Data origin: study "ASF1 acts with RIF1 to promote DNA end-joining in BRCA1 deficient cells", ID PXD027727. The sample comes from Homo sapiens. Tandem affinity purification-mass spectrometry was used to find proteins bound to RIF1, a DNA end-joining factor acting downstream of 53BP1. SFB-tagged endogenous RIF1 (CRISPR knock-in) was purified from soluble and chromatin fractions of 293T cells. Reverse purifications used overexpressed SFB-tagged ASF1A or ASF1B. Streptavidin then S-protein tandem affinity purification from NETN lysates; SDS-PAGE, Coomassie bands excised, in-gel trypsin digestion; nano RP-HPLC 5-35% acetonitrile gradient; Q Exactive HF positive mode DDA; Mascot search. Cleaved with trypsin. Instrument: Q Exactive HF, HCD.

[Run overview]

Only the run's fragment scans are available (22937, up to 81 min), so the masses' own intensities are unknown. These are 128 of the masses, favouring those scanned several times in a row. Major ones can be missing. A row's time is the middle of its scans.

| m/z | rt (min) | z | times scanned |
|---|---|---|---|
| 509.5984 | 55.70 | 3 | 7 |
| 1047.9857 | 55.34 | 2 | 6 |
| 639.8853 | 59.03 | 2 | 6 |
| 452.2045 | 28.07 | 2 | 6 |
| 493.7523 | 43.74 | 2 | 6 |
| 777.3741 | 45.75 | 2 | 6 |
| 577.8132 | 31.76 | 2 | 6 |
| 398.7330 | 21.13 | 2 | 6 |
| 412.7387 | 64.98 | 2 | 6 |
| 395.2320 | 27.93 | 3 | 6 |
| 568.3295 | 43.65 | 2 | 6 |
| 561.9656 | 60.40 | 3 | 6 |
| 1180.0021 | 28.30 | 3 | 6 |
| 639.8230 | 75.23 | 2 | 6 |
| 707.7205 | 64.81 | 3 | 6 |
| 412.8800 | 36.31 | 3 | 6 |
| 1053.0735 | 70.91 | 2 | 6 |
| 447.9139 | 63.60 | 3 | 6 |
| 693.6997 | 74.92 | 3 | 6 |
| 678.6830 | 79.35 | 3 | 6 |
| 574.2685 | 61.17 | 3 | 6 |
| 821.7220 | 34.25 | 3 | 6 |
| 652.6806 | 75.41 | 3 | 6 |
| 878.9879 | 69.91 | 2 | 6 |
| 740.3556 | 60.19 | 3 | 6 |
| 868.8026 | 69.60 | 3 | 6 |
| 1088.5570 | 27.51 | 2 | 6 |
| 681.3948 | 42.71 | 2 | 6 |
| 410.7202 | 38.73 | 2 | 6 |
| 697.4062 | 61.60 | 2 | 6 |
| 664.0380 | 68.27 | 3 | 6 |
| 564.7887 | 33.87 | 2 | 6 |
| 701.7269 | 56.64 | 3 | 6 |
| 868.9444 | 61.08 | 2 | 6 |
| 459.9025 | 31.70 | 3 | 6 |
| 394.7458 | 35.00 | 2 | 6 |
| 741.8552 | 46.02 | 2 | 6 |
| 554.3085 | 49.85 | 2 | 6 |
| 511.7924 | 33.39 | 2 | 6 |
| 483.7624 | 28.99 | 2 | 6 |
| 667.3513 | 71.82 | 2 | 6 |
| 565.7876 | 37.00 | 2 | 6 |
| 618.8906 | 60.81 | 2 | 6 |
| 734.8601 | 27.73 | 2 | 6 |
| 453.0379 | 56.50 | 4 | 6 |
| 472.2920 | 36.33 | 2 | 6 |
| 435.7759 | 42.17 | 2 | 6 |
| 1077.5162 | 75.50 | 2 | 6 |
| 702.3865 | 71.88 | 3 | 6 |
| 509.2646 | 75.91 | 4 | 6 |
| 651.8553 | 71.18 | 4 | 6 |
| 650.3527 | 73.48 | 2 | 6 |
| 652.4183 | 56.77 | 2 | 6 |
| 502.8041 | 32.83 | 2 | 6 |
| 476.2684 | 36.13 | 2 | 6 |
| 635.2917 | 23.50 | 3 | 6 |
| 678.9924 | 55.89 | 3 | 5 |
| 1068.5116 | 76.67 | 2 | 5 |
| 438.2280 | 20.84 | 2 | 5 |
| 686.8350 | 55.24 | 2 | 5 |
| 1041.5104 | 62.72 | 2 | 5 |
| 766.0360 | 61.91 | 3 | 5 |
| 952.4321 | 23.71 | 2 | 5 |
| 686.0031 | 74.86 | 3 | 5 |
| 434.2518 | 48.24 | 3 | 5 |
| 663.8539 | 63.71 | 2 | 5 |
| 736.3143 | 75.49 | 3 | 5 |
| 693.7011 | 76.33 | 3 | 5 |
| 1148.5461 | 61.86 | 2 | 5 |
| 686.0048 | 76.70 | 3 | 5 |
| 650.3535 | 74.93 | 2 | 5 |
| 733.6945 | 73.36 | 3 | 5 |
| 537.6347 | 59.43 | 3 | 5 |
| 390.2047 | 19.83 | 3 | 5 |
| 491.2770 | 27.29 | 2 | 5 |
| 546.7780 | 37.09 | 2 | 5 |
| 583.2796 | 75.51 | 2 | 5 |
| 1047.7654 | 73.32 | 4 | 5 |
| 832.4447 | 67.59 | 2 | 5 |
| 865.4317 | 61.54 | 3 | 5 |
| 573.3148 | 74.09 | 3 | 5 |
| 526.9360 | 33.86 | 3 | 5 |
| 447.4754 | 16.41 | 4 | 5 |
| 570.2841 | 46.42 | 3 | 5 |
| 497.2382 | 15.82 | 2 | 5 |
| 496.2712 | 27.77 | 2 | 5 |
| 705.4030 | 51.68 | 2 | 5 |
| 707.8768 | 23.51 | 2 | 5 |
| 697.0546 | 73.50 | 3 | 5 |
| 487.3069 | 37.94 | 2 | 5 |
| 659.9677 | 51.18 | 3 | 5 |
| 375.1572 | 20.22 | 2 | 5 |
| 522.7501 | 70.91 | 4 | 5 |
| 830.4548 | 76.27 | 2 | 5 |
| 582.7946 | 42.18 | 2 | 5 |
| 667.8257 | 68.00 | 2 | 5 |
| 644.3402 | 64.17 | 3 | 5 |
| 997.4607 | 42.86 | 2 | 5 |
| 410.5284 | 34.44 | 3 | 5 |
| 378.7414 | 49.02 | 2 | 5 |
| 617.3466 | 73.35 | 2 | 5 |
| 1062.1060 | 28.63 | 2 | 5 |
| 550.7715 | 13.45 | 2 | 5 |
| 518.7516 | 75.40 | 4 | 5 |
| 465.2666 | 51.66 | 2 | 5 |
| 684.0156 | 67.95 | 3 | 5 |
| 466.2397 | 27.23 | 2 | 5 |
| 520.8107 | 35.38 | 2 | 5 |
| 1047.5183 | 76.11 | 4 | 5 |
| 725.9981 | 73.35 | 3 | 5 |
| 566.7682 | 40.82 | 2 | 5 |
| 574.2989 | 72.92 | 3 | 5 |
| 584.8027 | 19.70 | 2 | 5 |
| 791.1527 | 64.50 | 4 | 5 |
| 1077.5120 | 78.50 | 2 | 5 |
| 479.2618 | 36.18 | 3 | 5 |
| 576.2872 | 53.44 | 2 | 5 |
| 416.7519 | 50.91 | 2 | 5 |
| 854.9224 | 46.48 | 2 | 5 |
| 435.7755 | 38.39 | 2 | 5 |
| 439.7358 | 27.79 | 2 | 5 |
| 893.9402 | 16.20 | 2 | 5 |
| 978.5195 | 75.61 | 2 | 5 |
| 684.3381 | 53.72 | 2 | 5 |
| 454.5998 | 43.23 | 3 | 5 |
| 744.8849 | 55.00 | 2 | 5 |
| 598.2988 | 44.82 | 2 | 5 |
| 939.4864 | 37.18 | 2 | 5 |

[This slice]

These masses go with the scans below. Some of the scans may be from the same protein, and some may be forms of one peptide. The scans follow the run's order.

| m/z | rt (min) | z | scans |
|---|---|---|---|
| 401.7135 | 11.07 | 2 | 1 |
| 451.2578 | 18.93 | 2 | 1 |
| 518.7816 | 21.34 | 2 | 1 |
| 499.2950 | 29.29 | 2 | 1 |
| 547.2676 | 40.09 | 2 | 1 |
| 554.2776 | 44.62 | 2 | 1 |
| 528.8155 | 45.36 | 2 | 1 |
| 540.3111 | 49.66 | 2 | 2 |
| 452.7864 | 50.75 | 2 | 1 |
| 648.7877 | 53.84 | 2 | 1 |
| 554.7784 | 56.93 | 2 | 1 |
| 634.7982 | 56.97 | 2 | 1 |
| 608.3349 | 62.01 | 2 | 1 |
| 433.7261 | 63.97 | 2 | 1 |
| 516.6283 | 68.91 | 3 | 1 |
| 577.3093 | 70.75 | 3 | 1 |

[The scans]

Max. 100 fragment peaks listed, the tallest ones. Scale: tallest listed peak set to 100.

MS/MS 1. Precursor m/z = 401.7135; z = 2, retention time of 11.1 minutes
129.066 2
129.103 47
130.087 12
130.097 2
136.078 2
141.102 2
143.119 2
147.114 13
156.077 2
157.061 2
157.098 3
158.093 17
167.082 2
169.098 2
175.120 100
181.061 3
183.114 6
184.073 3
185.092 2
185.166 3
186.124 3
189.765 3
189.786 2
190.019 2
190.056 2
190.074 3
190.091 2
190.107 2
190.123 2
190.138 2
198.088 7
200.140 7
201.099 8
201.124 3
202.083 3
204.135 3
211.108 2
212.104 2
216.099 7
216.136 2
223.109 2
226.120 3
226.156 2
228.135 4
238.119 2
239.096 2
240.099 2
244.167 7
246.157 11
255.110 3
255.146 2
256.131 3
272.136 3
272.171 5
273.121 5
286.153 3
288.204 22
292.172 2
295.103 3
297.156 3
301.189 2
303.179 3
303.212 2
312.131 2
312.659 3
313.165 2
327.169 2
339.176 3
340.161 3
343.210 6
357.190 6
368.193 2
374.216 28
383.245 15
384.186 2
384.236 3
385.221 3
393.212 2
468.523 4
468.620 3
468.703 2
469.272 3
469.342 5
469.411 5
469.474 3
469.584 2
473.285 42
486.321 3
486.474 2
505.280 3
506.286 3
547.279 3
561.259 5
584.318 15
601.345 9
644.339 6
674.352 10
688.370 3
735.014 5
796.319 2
Likeliest peptide: GGSQVQAR - high, 99%
Explained peaks: y1 +R (175.120), y2 +A (246.157), y3 +Q (374.216), y4 +V (473.285), y5 +Q (601.345), y6 +S (688.370), b3 +GGS (202.083), y1-NH3 (158.093), y3-NH3 (357.190), y5-NH3 (584.318), b3-H2O (184.073), b4-H2O (312.131), GSQ-H2O internal (255.110), GSQ internal (273.121)

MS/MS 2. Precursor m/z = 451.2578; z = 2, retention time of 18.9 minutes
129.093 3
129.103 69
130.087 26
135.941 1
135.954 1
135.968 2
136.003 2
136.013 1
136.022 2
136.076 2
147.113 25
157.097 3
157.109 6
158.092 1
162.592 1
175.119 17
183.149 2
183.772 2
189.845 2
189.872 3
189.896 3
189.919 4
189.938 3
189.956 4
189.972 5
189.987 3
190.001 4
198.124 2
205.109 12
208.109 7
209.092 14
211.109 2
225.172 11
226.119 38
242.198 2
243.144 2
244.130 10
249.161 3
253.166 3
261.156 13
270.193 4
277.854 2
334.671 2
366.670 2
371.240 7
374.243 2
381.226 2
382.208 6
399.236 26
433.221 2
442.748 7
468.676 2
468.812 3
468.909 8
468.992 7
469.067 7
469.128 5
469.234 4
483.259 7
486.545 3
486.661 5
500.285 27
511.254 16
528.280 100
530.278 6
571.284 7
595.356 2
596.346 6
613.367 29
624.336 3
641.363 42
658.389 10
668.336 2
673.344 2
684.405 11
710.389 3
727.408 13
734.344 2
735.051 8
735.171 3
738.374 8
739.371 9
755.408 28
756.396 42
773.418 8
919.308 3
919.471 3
Likeliest peptide: RIEELNK - high, 99%
Explained peaks: y1 +K (147.113), y2 +N (261.156), y3 +L (374.243), b2 +RI (270.193), b3 +E (399.236), b4 +E (528.280), b5 +L (641.363), b6 +N (755.408), y1-H2O (129.103), y1-NH3 (130.087), y2-NH3 (244.130), y4-H2O²⁺ (243.144), y6-H2O (727.408), b2-NH3 (253.166), b3-H2O (381.226), b3-NH3 (382.208), b4-NH3 (511.254), b5-NH3 (624.336), b6-NH3 (738.374), a2 (242.198), a3 (371.240), a4 (500.285), a5 (613.367), prec-NH3²⁺ (442.748)

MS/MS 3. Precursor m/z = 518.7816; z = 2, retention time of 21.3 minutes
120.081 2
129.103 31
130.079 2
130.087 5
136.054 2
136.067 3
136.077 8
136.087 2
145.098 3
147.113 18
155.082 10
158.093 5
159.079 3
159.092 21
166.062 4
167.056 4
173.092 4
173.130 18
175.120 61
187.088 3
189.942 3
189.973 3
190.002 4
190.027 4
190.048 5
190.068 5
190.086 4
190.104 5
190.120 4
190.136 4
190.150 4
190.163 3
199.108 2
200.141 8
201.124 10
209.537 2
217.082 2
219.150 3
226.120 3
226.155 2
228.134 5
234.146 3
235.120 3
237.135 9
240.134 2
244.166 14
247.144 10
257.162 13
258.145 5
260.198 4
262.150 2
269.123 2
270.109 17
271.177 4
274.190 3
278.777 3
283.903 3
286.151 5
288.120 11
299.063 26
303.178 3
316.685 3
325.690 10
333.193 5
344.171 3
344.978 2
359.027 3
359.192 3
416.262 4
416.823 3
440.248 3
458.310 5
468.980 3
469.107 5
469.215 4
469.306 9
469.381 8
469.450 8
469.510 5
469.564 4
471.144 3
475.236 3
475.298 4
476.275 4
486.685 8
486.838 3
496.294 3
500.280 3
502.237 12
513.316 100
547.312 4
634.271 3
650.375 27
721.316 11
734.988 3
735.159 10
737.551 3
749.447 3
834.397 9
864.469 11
Likeliest peptide: ATDVHPLQR - high, 99%
Explained peaks: y1 +R (175.120), y2 +Q (303.178), y3 +L (416.262), y4 +P (513.316), y4²⁺ (257.162), y5 +H (650.375), y5²⁺ (325.690), y6 +V (749.447), y7 +D (864.469), b2 +AT (173.092), b3 +D (288.120), y1-NH3 (158.093), y2-NH3 (286.151), y4-NH3 (496.294), b2-H2O (155.082), b3-H2O (270.109), a2 (145.098)

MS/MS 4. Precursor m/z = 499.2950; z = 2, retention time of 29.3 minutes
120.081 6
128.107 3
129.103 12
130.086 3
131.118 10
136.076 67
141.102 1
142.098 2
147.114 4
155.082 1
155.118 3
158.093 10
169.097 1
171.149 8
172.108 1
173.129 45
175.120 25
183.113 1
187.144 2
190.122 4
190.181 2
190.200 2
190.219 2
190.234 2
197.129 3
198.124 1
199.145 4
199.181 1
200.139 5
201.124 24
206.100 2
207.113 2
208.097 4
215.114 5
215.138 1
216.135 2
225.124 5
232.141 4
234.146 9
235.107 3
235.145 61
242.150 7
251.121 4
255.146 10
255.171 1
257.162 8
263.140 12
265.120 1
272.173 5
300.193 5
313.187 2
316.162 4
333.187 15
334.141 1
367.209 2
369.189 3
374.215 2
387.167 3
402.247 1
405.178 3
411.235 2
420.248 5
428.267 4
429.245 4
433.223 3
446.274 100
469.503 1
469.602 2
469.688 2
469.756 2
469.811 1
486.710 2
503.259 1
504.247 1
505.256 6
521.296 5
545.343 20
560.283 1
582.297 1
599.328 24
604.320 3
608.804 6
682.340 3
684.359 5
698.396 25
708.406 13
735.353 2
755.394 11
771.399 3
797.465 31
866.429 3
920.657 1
Likeliest peptide: TVVVVNNPR - high, 99%
Explained peaks: y1 +R (175.120), y2 +P (272.173), y5 +VNN (599.328), y6 +V (698.396), y7 +V (797.465), b2 +TV (201.124), b3 +V (300.193), y1-NH3 (158.093), y2-NH3 (255.146), y3-NH3 (369.189), y5-NH3 (582.297), b2-H2O (183.113), b7-H2O (708.406), a2 (173.129)
Probably mixed in: LQAYTSVSK/2 at m/z 498.77, with y1 (147.114), y2 (234.146), b2 (242.150), b3 (313.187), y4 (420.248), y5 (521.296), y6 (684.359), y7 (755.394)

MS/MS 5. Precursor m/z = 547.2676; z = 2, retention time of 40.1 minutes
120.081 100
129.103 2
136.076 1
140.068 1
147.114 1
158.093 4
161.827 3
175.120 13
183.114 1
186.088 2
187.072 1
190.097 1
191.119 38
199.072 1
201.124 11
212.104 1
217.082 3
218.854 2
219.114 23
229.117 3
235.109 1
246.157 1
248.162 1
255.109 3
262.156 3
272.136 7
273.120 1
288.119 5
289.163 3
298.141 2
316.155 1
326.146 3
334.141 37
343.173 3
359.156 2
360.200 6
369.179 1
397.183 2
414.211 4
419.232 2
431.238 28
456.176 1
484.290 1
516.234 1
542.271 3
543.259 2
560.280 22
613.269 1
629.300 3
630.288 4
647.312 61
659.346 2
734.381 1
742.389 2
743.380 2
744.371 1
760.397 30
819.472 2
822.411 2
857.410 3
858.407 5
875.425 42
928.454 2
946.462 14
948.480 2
Likeliest peptide: FADLSEAANR - high, 99%
Explained peaks: y1 +R (175.120), y2 +N (289.163), y3 +A (360.200), y4 +A (431.238), y5 +E (560.280), y6 +S (647.312), y7 +L (760.397), y8 +D (875.425), y9 +A (946.462), b2 +FA (219.114), b3 +D (334.141), y1-NH3 (158.093), y2-NH3 (272.136), y3-NH3 (343.173), y4-NH3 (414.211), y5-H2O (542.271), y5-NH3 (543.259), y6-H2O (629.300), y6-NH3 (630.288), y7-H2O (742.389), y8-H2O (857.410), y9-H2O (928.454), a2 (191.119), LS-H2O internal (183.114), AN internal (186.088), AD internal (187.072), SE-H2O internal (199.072), LS internal (201.124), SE internal (217.082), DL internal (229.117), SEA internal (288.119), SEAA internal (359.156), immonium F (120.081)

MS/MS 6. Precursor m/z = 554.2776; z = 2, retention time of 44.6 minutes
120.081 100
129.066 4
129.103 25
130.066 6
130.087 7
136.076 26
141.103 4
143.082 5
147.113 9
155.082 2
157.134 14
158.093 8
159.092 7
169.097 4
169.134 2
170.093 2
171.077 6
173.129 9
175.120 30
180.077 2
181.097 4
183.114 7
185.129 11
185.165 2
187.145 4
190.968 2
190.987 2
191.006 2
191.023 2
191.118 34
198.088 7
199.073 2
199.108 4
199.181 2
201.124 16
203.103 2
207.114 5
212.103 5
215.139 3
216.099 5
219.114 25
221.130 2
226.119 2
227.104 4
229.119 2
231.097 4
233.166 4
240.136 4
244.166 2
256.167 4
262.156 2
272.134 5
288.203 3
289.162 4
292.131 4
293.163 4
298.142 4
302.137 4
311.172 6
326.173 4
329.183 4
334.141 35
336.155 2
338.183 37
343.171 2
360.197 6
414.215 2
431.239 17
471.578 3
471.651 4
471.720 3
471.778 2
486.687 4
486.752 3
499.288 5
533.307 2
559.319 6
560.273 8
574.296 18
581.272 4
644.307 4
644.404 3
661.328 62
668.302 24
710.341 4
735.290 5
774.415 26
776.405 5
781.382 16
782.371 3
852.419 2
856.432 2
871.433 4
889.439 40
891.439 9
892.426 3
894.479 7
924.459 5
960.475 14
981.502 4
Against scan 5, the neutral mass is about 14.02 Da heavier. Shared peaks include that scan's b2, b3, y1, y2, y3 and y4. Moved by the same mass: that scan's y5 to 574.296, y6 to 661.328, y7 to 774.415, y8 to 889.439, y9 to 960.475.
Likeliest peptide: FADLSE[Methyl]AANR - fairly high, 90%
Explained peaks: y1 +R (175.120), y2 +N (289.162), y3 +A (360.197), y4 +A (431.239), y5 +E[Methyl] (574.296), y6 +S (661.328), y7 +L (774.415), y8 +D (889.439), y9 +A (960.475), b2 +FA (219.114), b3 +D (334.141), y1-NH3 (158.093), y2-NH3 (272.134), y3-NH3 (343.171), y4-NH3 (414.215), y6-NH3 (644.307), y8-H2O (871.433), a2 (191.118), AA internal (143.082), LS-CO internal (173.129), LS-H2O internal (183.114), LS internal (201.124), SE[Methyl]-CO internal (203.103), DL internal (229.119), SE[Methyl] internal (231.097), SE[Methyl]A internal (302.137), immonium F (120.081)

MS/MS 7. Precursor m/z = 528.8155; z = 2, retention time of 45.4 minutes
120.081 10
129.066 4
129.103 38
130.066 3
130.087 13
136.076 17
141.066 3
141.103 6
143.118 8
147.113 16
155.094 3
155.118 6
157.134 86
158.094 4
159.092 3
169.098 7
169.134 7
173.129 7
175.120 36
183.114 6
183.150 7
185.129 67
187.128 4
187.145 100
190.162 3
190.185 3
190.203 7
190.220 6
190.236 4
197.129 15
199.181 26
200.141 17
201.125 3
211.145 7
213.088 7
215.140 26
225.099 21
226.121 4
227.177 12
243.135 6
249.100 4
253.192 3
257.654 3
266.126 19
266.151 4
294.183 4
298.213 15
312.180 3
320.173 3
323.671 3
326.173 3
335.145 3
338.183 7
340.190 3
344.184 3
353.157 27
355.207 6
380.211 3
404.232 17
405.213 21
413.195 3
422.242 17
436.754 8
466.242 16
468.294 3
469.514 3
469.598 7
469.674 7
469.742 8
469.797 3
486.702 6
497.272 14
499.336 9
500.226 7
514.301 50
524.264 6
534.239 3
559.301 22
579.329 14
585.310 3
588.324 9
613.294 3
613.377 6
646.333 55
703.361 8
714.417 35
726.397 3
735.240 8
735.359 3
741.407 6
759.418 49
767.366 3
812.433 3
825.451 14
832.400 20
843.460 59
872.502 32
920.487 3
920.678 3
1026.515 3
Likeliest peptide: ALLLSHQFK - high, 99%
Explained peaks: y1 +K (147.113), y2 +F (294.183), y3 +Q (422.242), y4 +H (559.301), y5 +S (646.333), y5²⁺ (323.671), y6 +L (759.418), y6²⁺ (380.211), y7 +L (872.502), y7²⁺ (436.754), b2 +AL (185.129), b3 +L (298.213), y1-H2O (129.103), y1-NH3 (130.087), y3-H2O (404.232), y3-NH3 (405.213), y6-H2O (741.407), a2 (157.134), LSH-H2O internal (320.173), SHQ-H2O internal (335.145), LSH internal (338.183), SHQ internal (353.157), HQF internal (413.195), LSHQ internal (466.242), SHQF internal (500.226), immonium F (120.081)
Probably mixed in: TLETVPLER/2 at m/z 529.30, with y1 (175.120), b2 (215.140), b3 (344.184), y4 (514.301), y6 (714.417), y7 (843.460)

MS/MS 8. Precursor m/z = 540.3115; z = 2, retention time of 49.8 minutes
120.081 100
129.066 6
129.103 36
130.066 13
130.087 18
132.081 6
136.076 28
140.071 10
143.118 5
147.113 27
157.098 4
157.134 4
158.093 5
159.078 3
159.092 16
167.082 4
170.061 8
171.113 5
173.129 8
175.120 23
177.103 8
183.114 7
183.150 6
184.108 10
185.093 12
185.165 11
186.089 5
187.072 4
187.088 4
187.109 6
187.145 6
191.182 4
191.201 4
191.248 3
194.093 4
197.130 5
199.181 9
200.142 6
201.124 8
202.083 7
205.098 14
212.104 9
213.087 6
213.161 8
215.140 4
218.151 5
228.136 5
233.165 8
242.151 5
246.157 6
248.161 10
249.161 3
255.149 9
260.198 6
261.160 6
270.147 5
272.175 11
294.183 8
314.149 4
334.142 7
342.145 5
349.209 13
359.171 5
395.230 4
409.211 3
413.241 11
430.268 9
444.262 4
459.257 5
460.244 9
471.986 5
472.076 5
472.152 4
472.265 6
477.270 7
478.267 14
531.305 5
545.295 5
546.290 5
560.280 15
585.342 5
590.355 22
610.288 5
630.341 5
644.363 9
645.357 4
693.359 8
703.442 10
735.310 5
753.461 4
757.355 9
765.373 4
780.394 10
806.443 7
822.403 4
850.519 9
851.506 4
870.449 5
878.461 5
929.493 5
Likeliest peptide: QTFLLQTTK - high, 99%
Explained peaks: y1 +K (147.113), y2 +T (248.161), y3 +T (349.209), y4 +Q (477.270), y5 +L (590.355), y6 +L (703.442), y7 +F (850.519), y1-H2O (129.103), y1-NH3 (130.087), y4-H2O (459.257), y4-NH3 (460.244), b2-H2O (212.104), b2-NH3 (213.087), b3-H2O (359.171), b4-H2O (472.265), b5-H2O (585.342), prec-H2O²⁺ (531.305), immonium F (120.081)

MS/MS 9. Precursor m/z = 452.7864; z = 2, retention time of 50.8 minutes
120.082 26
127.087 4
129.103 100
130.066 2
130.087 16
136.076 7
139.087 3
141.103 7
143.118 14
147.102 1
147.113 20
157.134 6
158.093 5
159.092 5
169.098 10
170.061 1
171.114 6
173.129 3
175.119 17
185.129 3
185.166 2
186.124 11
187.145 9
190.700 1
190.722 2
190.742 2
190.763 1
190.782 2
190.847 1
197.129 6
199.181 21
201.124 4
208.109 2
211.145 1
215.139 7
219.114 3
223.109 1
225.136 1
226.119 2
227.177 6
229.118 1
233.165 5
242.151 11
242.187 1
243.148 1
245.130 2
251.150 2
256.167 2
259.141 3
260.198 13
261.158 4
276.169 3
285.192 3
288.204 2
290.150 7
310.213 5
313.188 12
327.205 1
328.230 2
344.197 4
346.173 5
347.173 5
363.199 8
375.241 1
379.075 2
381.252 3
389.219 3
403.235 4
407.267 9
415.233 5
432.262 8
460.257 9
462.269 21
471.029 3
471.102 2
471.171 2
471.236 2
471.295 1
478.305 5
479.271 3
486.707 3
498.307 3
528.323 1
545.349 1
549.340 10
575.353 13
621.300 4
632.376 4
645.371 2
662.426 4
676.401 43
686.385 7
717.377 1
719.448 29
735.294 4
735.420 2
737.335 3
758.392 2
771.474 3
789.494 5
Likeliest peptide: GKGLAAFLK - high, 99%
Explained peaks: y1 +K (147.113), y2 +L (260.198), y3 +F (407.267), y4 +A (478.305), y5 +A (549.340), y6 +L (662.426), y7 +G (719.448), b2 +GK (186.124), b3 +G (243.148), b6 +LAA (498.307), b7 +F (645.371), y1-H2O (129.103), y1-NH3 (130.087), y2-H2O (242.187), b2-NH3 (169.098), b3-H2O (225.136), b3-NH3 (226.119), GLA internal (242.151), LAA internal (256.167), AAF internal (290.150), GLAA internal (313.188), LAAF internal (403.235), immonium F (120.082)
Probably mixed in: LLTLVSTR/2 at m/z 451.79, with y1 (175.119), b2 (227.177), y2 (276.169), y3 (363.199), y4 (462.269), y5 (575.353), y6 (676.401)

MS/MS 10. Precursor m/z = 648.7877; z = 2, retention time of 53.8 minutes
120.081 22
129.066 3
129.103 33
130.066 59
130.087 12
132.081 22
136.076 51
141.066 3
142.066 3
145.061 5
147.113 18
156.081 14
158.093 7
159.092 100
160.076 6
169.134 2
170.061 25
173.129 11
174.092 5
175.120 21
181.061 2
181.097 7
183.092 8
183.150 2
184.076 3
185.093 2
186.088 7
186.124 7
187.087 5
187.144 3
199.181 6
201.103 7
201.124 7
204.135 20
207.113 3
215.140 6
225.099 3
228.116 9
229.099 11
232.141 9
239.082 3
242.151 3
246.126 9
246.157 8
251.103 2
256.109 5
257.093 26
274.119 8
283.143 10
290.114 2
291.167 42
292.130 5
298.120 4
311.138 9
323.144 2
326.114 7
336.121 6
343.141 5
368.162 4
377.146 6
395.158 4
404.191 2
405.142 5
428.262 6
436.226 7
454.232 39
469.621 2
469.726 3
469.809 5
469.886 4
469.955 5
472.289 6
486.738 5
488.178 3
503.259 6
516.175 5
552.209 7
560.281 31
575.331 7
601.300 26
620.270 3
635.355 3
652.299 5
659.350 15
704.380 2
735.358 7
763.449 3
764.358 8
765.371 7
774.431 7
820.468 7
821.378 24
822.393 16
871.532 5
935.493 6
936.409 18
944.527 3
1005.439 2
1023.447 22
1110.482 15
Likeliest peptide: unassigned

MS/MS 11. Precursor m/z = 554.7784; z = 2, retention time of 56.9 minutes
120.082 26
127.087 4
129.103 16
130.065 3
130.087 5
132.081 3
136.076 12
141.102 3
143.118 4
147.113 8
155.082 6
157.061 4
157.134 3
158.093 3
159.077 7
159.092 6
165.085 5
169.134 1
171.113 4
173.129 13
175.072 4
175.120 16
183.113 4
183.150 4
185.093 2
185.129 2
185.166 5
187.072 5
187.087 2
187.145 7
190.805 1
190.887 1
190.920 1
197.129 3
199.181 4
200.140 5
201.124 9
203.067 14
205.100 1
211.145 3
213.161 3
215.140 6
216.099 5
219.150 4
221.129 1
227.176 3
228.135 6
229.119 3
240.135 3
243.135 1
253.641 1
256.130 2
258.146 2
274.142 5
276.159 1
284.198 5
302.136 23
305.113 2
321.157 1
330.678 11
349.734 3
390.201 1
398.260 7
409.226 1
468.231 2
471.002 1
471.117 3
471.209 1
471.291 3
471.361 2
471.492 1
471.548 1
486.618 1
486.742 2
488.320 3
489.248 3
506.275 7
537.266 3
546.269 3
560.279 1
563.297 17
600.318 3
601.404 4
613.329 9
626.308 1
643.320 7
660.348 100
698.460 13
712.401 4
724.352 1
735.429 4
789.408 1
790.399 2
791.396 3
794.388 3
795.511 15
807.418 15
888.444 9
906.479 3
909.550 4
Likeliest peptide: SDVFPGPSFR - high, 99%
Explained peaks: y1 +R (175.120), y4 +PSF (506.275), y5 +G (563.297), y6 +P (660.348), y6²⁺ (330.678), y7 +F (807.418), y8 +V (906.479), b2 +SD (203.067), b3 +V (302.136), y1-NH3 (158.093), y4-NH3 (489.248), y6-NH3 (643.320), y7-H2O (789.408), a2 (175.072), a3 (274.142), prec-NH3²⁺ (546.269), PG-CO internal (127.087), PG internal (155.082), PS internal (185.093), immonium F (120.082)
Probably mixed in: SLNPPLTIVR/2 at m/z 555.34, with b2 (201.124), y4 (488.320), y5 (601.404), y6 (698.460), y7 (795.511), y8 (909.550)

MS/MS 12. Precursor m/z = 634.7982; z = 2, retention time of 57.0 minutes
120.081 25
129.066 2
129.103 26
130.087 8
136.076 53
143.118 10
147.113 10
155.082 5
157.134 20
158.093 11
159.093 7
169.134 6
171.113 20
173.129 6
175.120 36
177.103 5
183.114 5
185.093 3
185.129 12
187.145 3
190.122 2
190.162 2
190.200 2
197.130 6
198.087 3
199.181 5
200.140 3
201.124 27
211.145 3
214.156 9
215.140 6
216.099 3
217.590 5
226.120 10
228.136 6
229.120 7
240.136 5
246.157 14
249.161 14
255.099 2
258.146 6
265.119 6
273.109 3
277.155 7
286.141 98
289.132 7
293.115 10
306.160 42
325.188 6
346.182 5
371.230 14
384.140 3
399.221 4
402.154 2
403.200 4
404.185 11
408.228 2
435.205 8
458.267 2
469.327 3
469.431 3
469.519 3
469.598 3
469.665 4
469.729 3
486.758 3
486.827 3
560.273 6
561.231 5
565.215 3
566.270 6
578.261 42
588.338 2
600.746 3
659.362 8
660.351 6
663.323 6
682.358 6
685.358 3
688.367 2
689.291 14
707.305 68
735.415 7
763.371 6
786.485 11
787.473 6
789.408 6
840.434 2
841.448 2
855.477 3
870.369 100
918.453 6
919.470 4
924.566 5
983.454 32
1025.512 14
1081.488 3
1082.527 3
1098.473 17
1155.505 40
Likeliest peptide: LGDLYEE[Methyl]EMR - fairly high, 85%
Explained peaks: y1 +R (175.120), y2 +M (306.160), y3 +E (435.205), y4 +E[Methyl] (578.261), y5 +E (707.305), y6 +Y (870.369), y7 +L (983.454), y8 +D (1098.473), y9 +G (1155.505), b2 +LG (171.113), b3 +D (286.141), b4 +L (399.221), y1-NH3 (158.093), y2-NH3 (289.132), y4-NH3 (561.231), y5-H2O (689.291), a2 (143.118), a3 (258.146), a4 (371.230), DL-CO internal (201.124), DL internal (229.120), LY-CO internal (249.161), EE[Methyl]-H2O internal (255.099), YE-CO internal (265.119), EE[Methyl] internal (273.109), LY internal (277.155), YE internal (293.115), EE[Methyl]E-H2O internal (384.140), EE[Methyl]E internal (402.154), YEE[Methyl]E internal (565.215), immonium Y (136.076)

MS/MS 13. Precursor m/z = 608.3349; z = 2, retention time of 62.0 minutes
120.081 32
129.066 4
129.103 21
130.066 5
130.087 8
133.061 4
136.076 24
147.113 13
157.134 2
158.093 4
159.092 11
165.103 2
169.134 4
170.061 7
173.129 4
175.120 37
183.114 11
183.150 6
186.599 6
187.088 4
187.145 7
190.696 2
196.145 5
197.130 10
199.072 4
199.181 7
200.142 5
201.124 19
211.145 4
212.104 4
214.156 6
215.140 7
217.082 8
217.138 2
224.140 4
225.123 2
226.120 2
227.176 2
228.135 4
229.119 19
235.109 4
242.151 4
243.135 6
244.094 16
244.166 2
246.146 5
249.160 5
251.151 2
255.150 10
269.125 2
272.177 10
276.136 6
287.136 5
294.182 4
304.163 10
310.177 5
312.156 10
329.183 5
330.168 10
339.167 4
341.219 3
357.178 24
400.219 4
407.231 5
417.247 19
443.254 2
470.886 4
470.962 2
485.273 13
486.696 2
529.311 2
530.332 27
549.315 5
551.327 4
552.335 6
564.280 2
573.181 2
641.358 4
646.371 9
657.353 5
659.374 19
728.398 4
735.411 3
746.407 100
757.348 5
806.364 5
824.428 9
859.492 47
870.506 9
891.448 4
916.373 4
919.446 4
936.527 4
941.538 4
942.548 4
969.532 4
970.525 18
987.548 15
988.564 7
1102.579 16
Likeliest peptide: LDQLSEIIER - high, 99%
Explained peaks: y1 +R (175.120), y2 +E (304.163), y3 +I (417.247), y4 +I (530.332), y5 +E (659.374), y6 +S (746.407), y7 +L (859.492), y8 +Q (987.548), y9 +D (1102.579), b2 +LD (229.119), b3 +Q (357.178), y1-NH3 (158.093), y2-NH3 (287.136), y3-NH3 (400.219), y5-H2O (641.358), y6-H2O (728.398), y8-H2O (969.532), y8-NH3 (970.525), y8-H2O²⁺ (485.273), b3-H2O (339.167), a2 (201.124), a3 (329.183), SE-H2O internal (199.072), II-CO internal (199.181), QL-CO internal (214.156), EI-CO internal (215.140), SE internal (217.082), EI-H2O internal (225.123), II internal (227.176), QL internal (242.151), EI internal (243.135), DQ internal (244.094), LSE-H2O internal (312.156), LSE internal (330.168), LSEI internal (443.254)

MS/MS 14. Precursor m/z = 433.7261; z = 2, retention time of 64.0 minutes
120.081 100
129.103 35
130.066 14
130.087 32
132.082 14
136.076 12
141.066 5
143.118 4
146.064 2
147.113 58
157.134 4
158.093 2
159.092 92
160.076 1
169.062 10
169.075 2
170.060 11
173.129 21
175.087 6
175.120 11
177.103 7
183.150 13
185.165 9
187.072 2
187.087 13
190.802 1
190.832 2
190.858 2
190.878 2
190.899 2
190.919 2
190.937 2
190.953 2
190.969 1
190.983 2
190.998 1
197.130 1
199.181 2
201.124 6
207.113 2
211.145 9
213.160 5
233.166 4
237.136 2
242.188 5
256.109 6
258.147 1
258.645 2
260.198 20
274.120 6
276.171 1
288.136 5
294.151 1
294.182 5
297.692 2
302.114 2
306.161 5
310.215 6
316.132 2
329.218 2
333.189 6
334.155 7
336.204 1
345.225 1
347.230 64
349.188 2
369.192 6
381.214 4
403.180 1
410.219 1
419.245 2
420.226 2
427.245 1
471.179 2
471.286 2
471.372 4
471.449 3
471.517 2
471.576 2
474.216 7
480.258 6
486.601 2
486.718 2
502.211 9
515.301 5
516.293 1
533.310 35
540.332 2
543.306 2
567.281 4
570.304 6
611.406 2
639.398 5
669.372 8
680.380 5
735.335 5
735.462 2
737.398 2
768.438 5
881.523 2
Likeliest peptide: EGFWSLK - high, 99%
Explained peaks: y1 +K (147.113), y2 +L (260.198), y3 +S (347.230), y4 +W (533.310), y5 +F (680.380), y6 +G (737.398), b2 +EG (187.072), y1-H2O (129.103), y1-NH3 (130.087), y2-H2O (242.188), y3-H2O (329.218), y4-H2O (515.301), y4-NH3²⁺ (258.645), b2-H2O (169.062), b3-H2O (316.132), b4-H2O (502.211), SL-CO internal (173.129), SL internal (201.124), WS-H2O internal (256.109), WS internal (274.120), FW-CO internal (306.161), FW internal (334.155), immonium F (120.081), immonium W (159.092)

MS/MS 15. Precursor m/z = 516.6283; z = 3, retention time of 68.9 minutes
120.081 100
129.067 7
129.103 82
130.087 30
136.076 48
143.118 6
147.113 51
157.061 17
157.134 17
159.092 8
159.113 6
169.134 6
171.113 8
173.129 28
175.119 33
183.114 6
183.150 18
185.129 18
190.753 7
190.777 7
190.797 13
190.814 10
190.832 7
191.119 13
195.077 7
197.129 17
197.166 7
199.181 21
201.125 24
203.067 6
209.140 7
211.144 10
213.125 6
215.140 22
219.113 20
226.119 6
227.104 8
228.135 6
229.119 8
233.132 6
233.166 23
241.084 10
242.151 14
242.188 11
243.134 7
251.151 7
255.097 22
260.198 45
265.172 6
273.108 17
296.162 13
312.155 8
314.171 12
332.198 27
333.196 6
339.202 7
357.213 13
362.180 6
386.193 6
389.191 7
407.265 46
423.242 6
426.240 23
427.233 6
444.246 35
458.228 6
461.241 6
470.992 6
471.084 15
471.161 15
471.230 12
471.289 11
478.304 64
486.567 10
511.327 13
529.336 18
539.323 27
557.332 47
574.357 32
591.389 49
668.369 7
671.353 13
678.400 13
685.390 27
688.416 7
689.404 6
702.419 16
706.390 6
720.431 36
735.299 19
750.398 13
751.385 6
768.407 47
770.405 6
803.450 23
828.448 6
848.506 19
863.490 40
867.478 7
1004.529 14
Likeliest peptide: KVESLQE[Methyl]EIAFLK - fairly high, 90%
Explained peaks: y1 +K (147.113), y2 +L (260.198), y3 +F (407.265), y4 +A (478.304), y5 +I (591.389), y6 +E (720.431), y7 +E[Methyl] (863.490), b3 +KVE (357.213), b4 +S (444.246), b5 +L (557.332), b6 +Q (685.390), b7 +E[Methyl] (828.448), y1-H2O (129.103), y1-NH3 (130.087), y2-H2O (242.188), y5-NH3 (574.357), y6-H2O (702.419), y7-H2O²⁺ (423.242), b2-NH3 (211.144), b3-H2O (339.202), b4-H2O (426.240), b5-H2O (539.323), b6-NH3 (668.369), a5 (529.336), IA-CO internal (157.134), SL-CO internal (173.129), SL-H2O internal (183.114), IA internal (185.129), AF-CO internal (191.119), SL internal (201.125), EI-CO internal (215.140), AF internal (219.113), VE internal (229.119), LQ internal (242.151), EI internal (243.134), E[Methyl]E-H2O internal (255.097), E[Methyl]E internal (273.108), EIA-H2O internal (296.162), EIA internal (314.171), IAF internal (332.198), E[Methyl]EI internal (386.193), ESLQ internal (458.228), EIAF internal (461.241), immonium F (120.081)

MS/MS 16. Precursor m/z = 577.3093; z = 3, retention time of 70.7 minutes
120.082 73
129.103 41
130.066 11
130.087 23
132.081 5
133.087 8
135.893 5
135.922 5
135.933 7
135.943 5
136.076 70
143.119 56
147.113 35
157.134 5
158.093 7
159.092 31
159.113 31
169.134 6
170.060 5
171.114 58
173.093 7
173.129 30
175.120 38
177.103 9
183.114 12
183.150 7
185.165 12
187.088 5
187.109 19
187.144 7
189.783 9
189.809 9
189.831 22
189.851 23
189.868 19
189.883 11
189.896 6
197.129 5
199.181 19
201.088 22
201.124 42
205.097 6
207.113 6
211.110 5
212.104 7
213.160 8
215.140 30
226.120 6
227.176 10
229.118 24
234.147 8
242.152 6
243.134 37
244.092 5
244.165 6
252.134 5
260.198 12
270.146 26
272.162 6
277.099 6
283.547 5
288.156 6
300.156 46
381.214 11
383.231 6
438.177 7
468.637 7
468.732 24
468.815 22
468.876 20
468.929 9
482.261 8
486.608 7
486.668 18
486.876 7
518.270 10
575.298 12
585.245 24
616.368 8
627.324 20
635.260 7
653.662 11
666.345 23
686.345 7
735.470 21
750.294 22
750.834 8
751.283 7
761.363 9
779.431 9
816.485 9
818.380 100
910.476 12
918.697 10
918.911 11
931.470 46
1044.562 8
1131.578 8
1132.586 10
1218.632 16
Likeliest peptide: VAEVLSSLLGGEGHFSK - high, 99%
Explained peaks: y1 +K (147.113), y2 +S (234.147), y3 +F (381.214), y4 +H (518.270), y5 +G (575.298), y5²⁺ (288.156), y7 +GE (761.363), y8 +G (818.380), y9 +L (931.470), y10 +L (1044.562), y11 +S (1131.578), y12 +S (1218.632), y13²⁺ +L (666.345), b2 +VA (171.114), b3 +E (300.156), y1-H2O (129.103), y1-NH3 (130.087), a2 (143.119), a3 (272.162), GGE internal (244.092), immonium F (120.082), y11+i (1132.586)

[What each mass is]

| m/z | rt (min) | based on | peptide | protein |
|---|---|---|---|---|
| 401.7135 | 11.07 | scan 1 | GGSQVQAR | SUGP2 |
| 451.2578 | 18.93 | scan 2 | RIEELNK | MTA2 (or a close relative) |
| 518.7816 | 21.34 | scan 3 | ATDVHPLQR | SRCAP |
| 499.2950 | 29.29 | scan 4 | TVVVVNNPR | SRCAP |
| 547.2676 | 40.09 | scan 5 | FADLSEAANR | VIM |
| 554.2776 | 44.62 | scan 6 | FADLSE[Methyl]AANR | VIM |
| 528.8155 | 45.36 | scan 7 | ALLLSHQFK | TMEM201 |
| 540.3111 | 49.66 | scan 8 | QTFLLQTTK | MTA2 |
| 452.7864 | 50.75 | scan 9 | GKGLAAFLK | SF3B1 |
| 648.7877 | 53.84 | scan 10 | unknown | - |
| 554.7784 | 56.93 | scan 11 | SDVFPGPSFR | SUGP2 |
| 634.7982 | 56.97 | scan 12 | LGDLYEE[Methyl]EMR | VIM |
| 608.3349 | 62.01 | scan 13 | LDQLSEIIER | SRCAP |
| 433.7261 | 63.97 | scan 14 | EGFWSLK | SRCAP |
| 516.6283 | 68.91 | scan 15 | KVESLQE[Methyl]EIAFLK | VIM |
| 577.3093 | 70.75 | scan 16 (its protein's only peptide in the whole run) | VAEVLSSLLGGEGHFSK | FASTKD2 (rests on one peptide) |

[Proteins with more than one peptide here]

- Scans 1 and 11: 2 peptides of SURP and G-patch domain-containing protein 2 (SUGP2, Q8IX01). These scans cover residues 82-91 and 205-212 of its 1082 residues.
- Scans 2 and 8: 2 peptides of Metastasis-associated protein MTA2 (MTA2, O94776). These scans cover residues 26-32 and 452-460 of its 668 residues. 1 of the peptides could also come from a close relative.
- Scans 3, 4, 13 and 14: 4 peptides of Helicase SRCAP (SRCAP, Q6ZRS2). These scans cover residues 116-122, 932-940, 1008-1016 and 1966-1975 of its 3230 residues.
- Scans 5, 6, 12 and 15: 3 peptides of Vimentin (VIM, P08670). These scans cover residues 146-155, 223-235 and 295-304 of its 466 residues.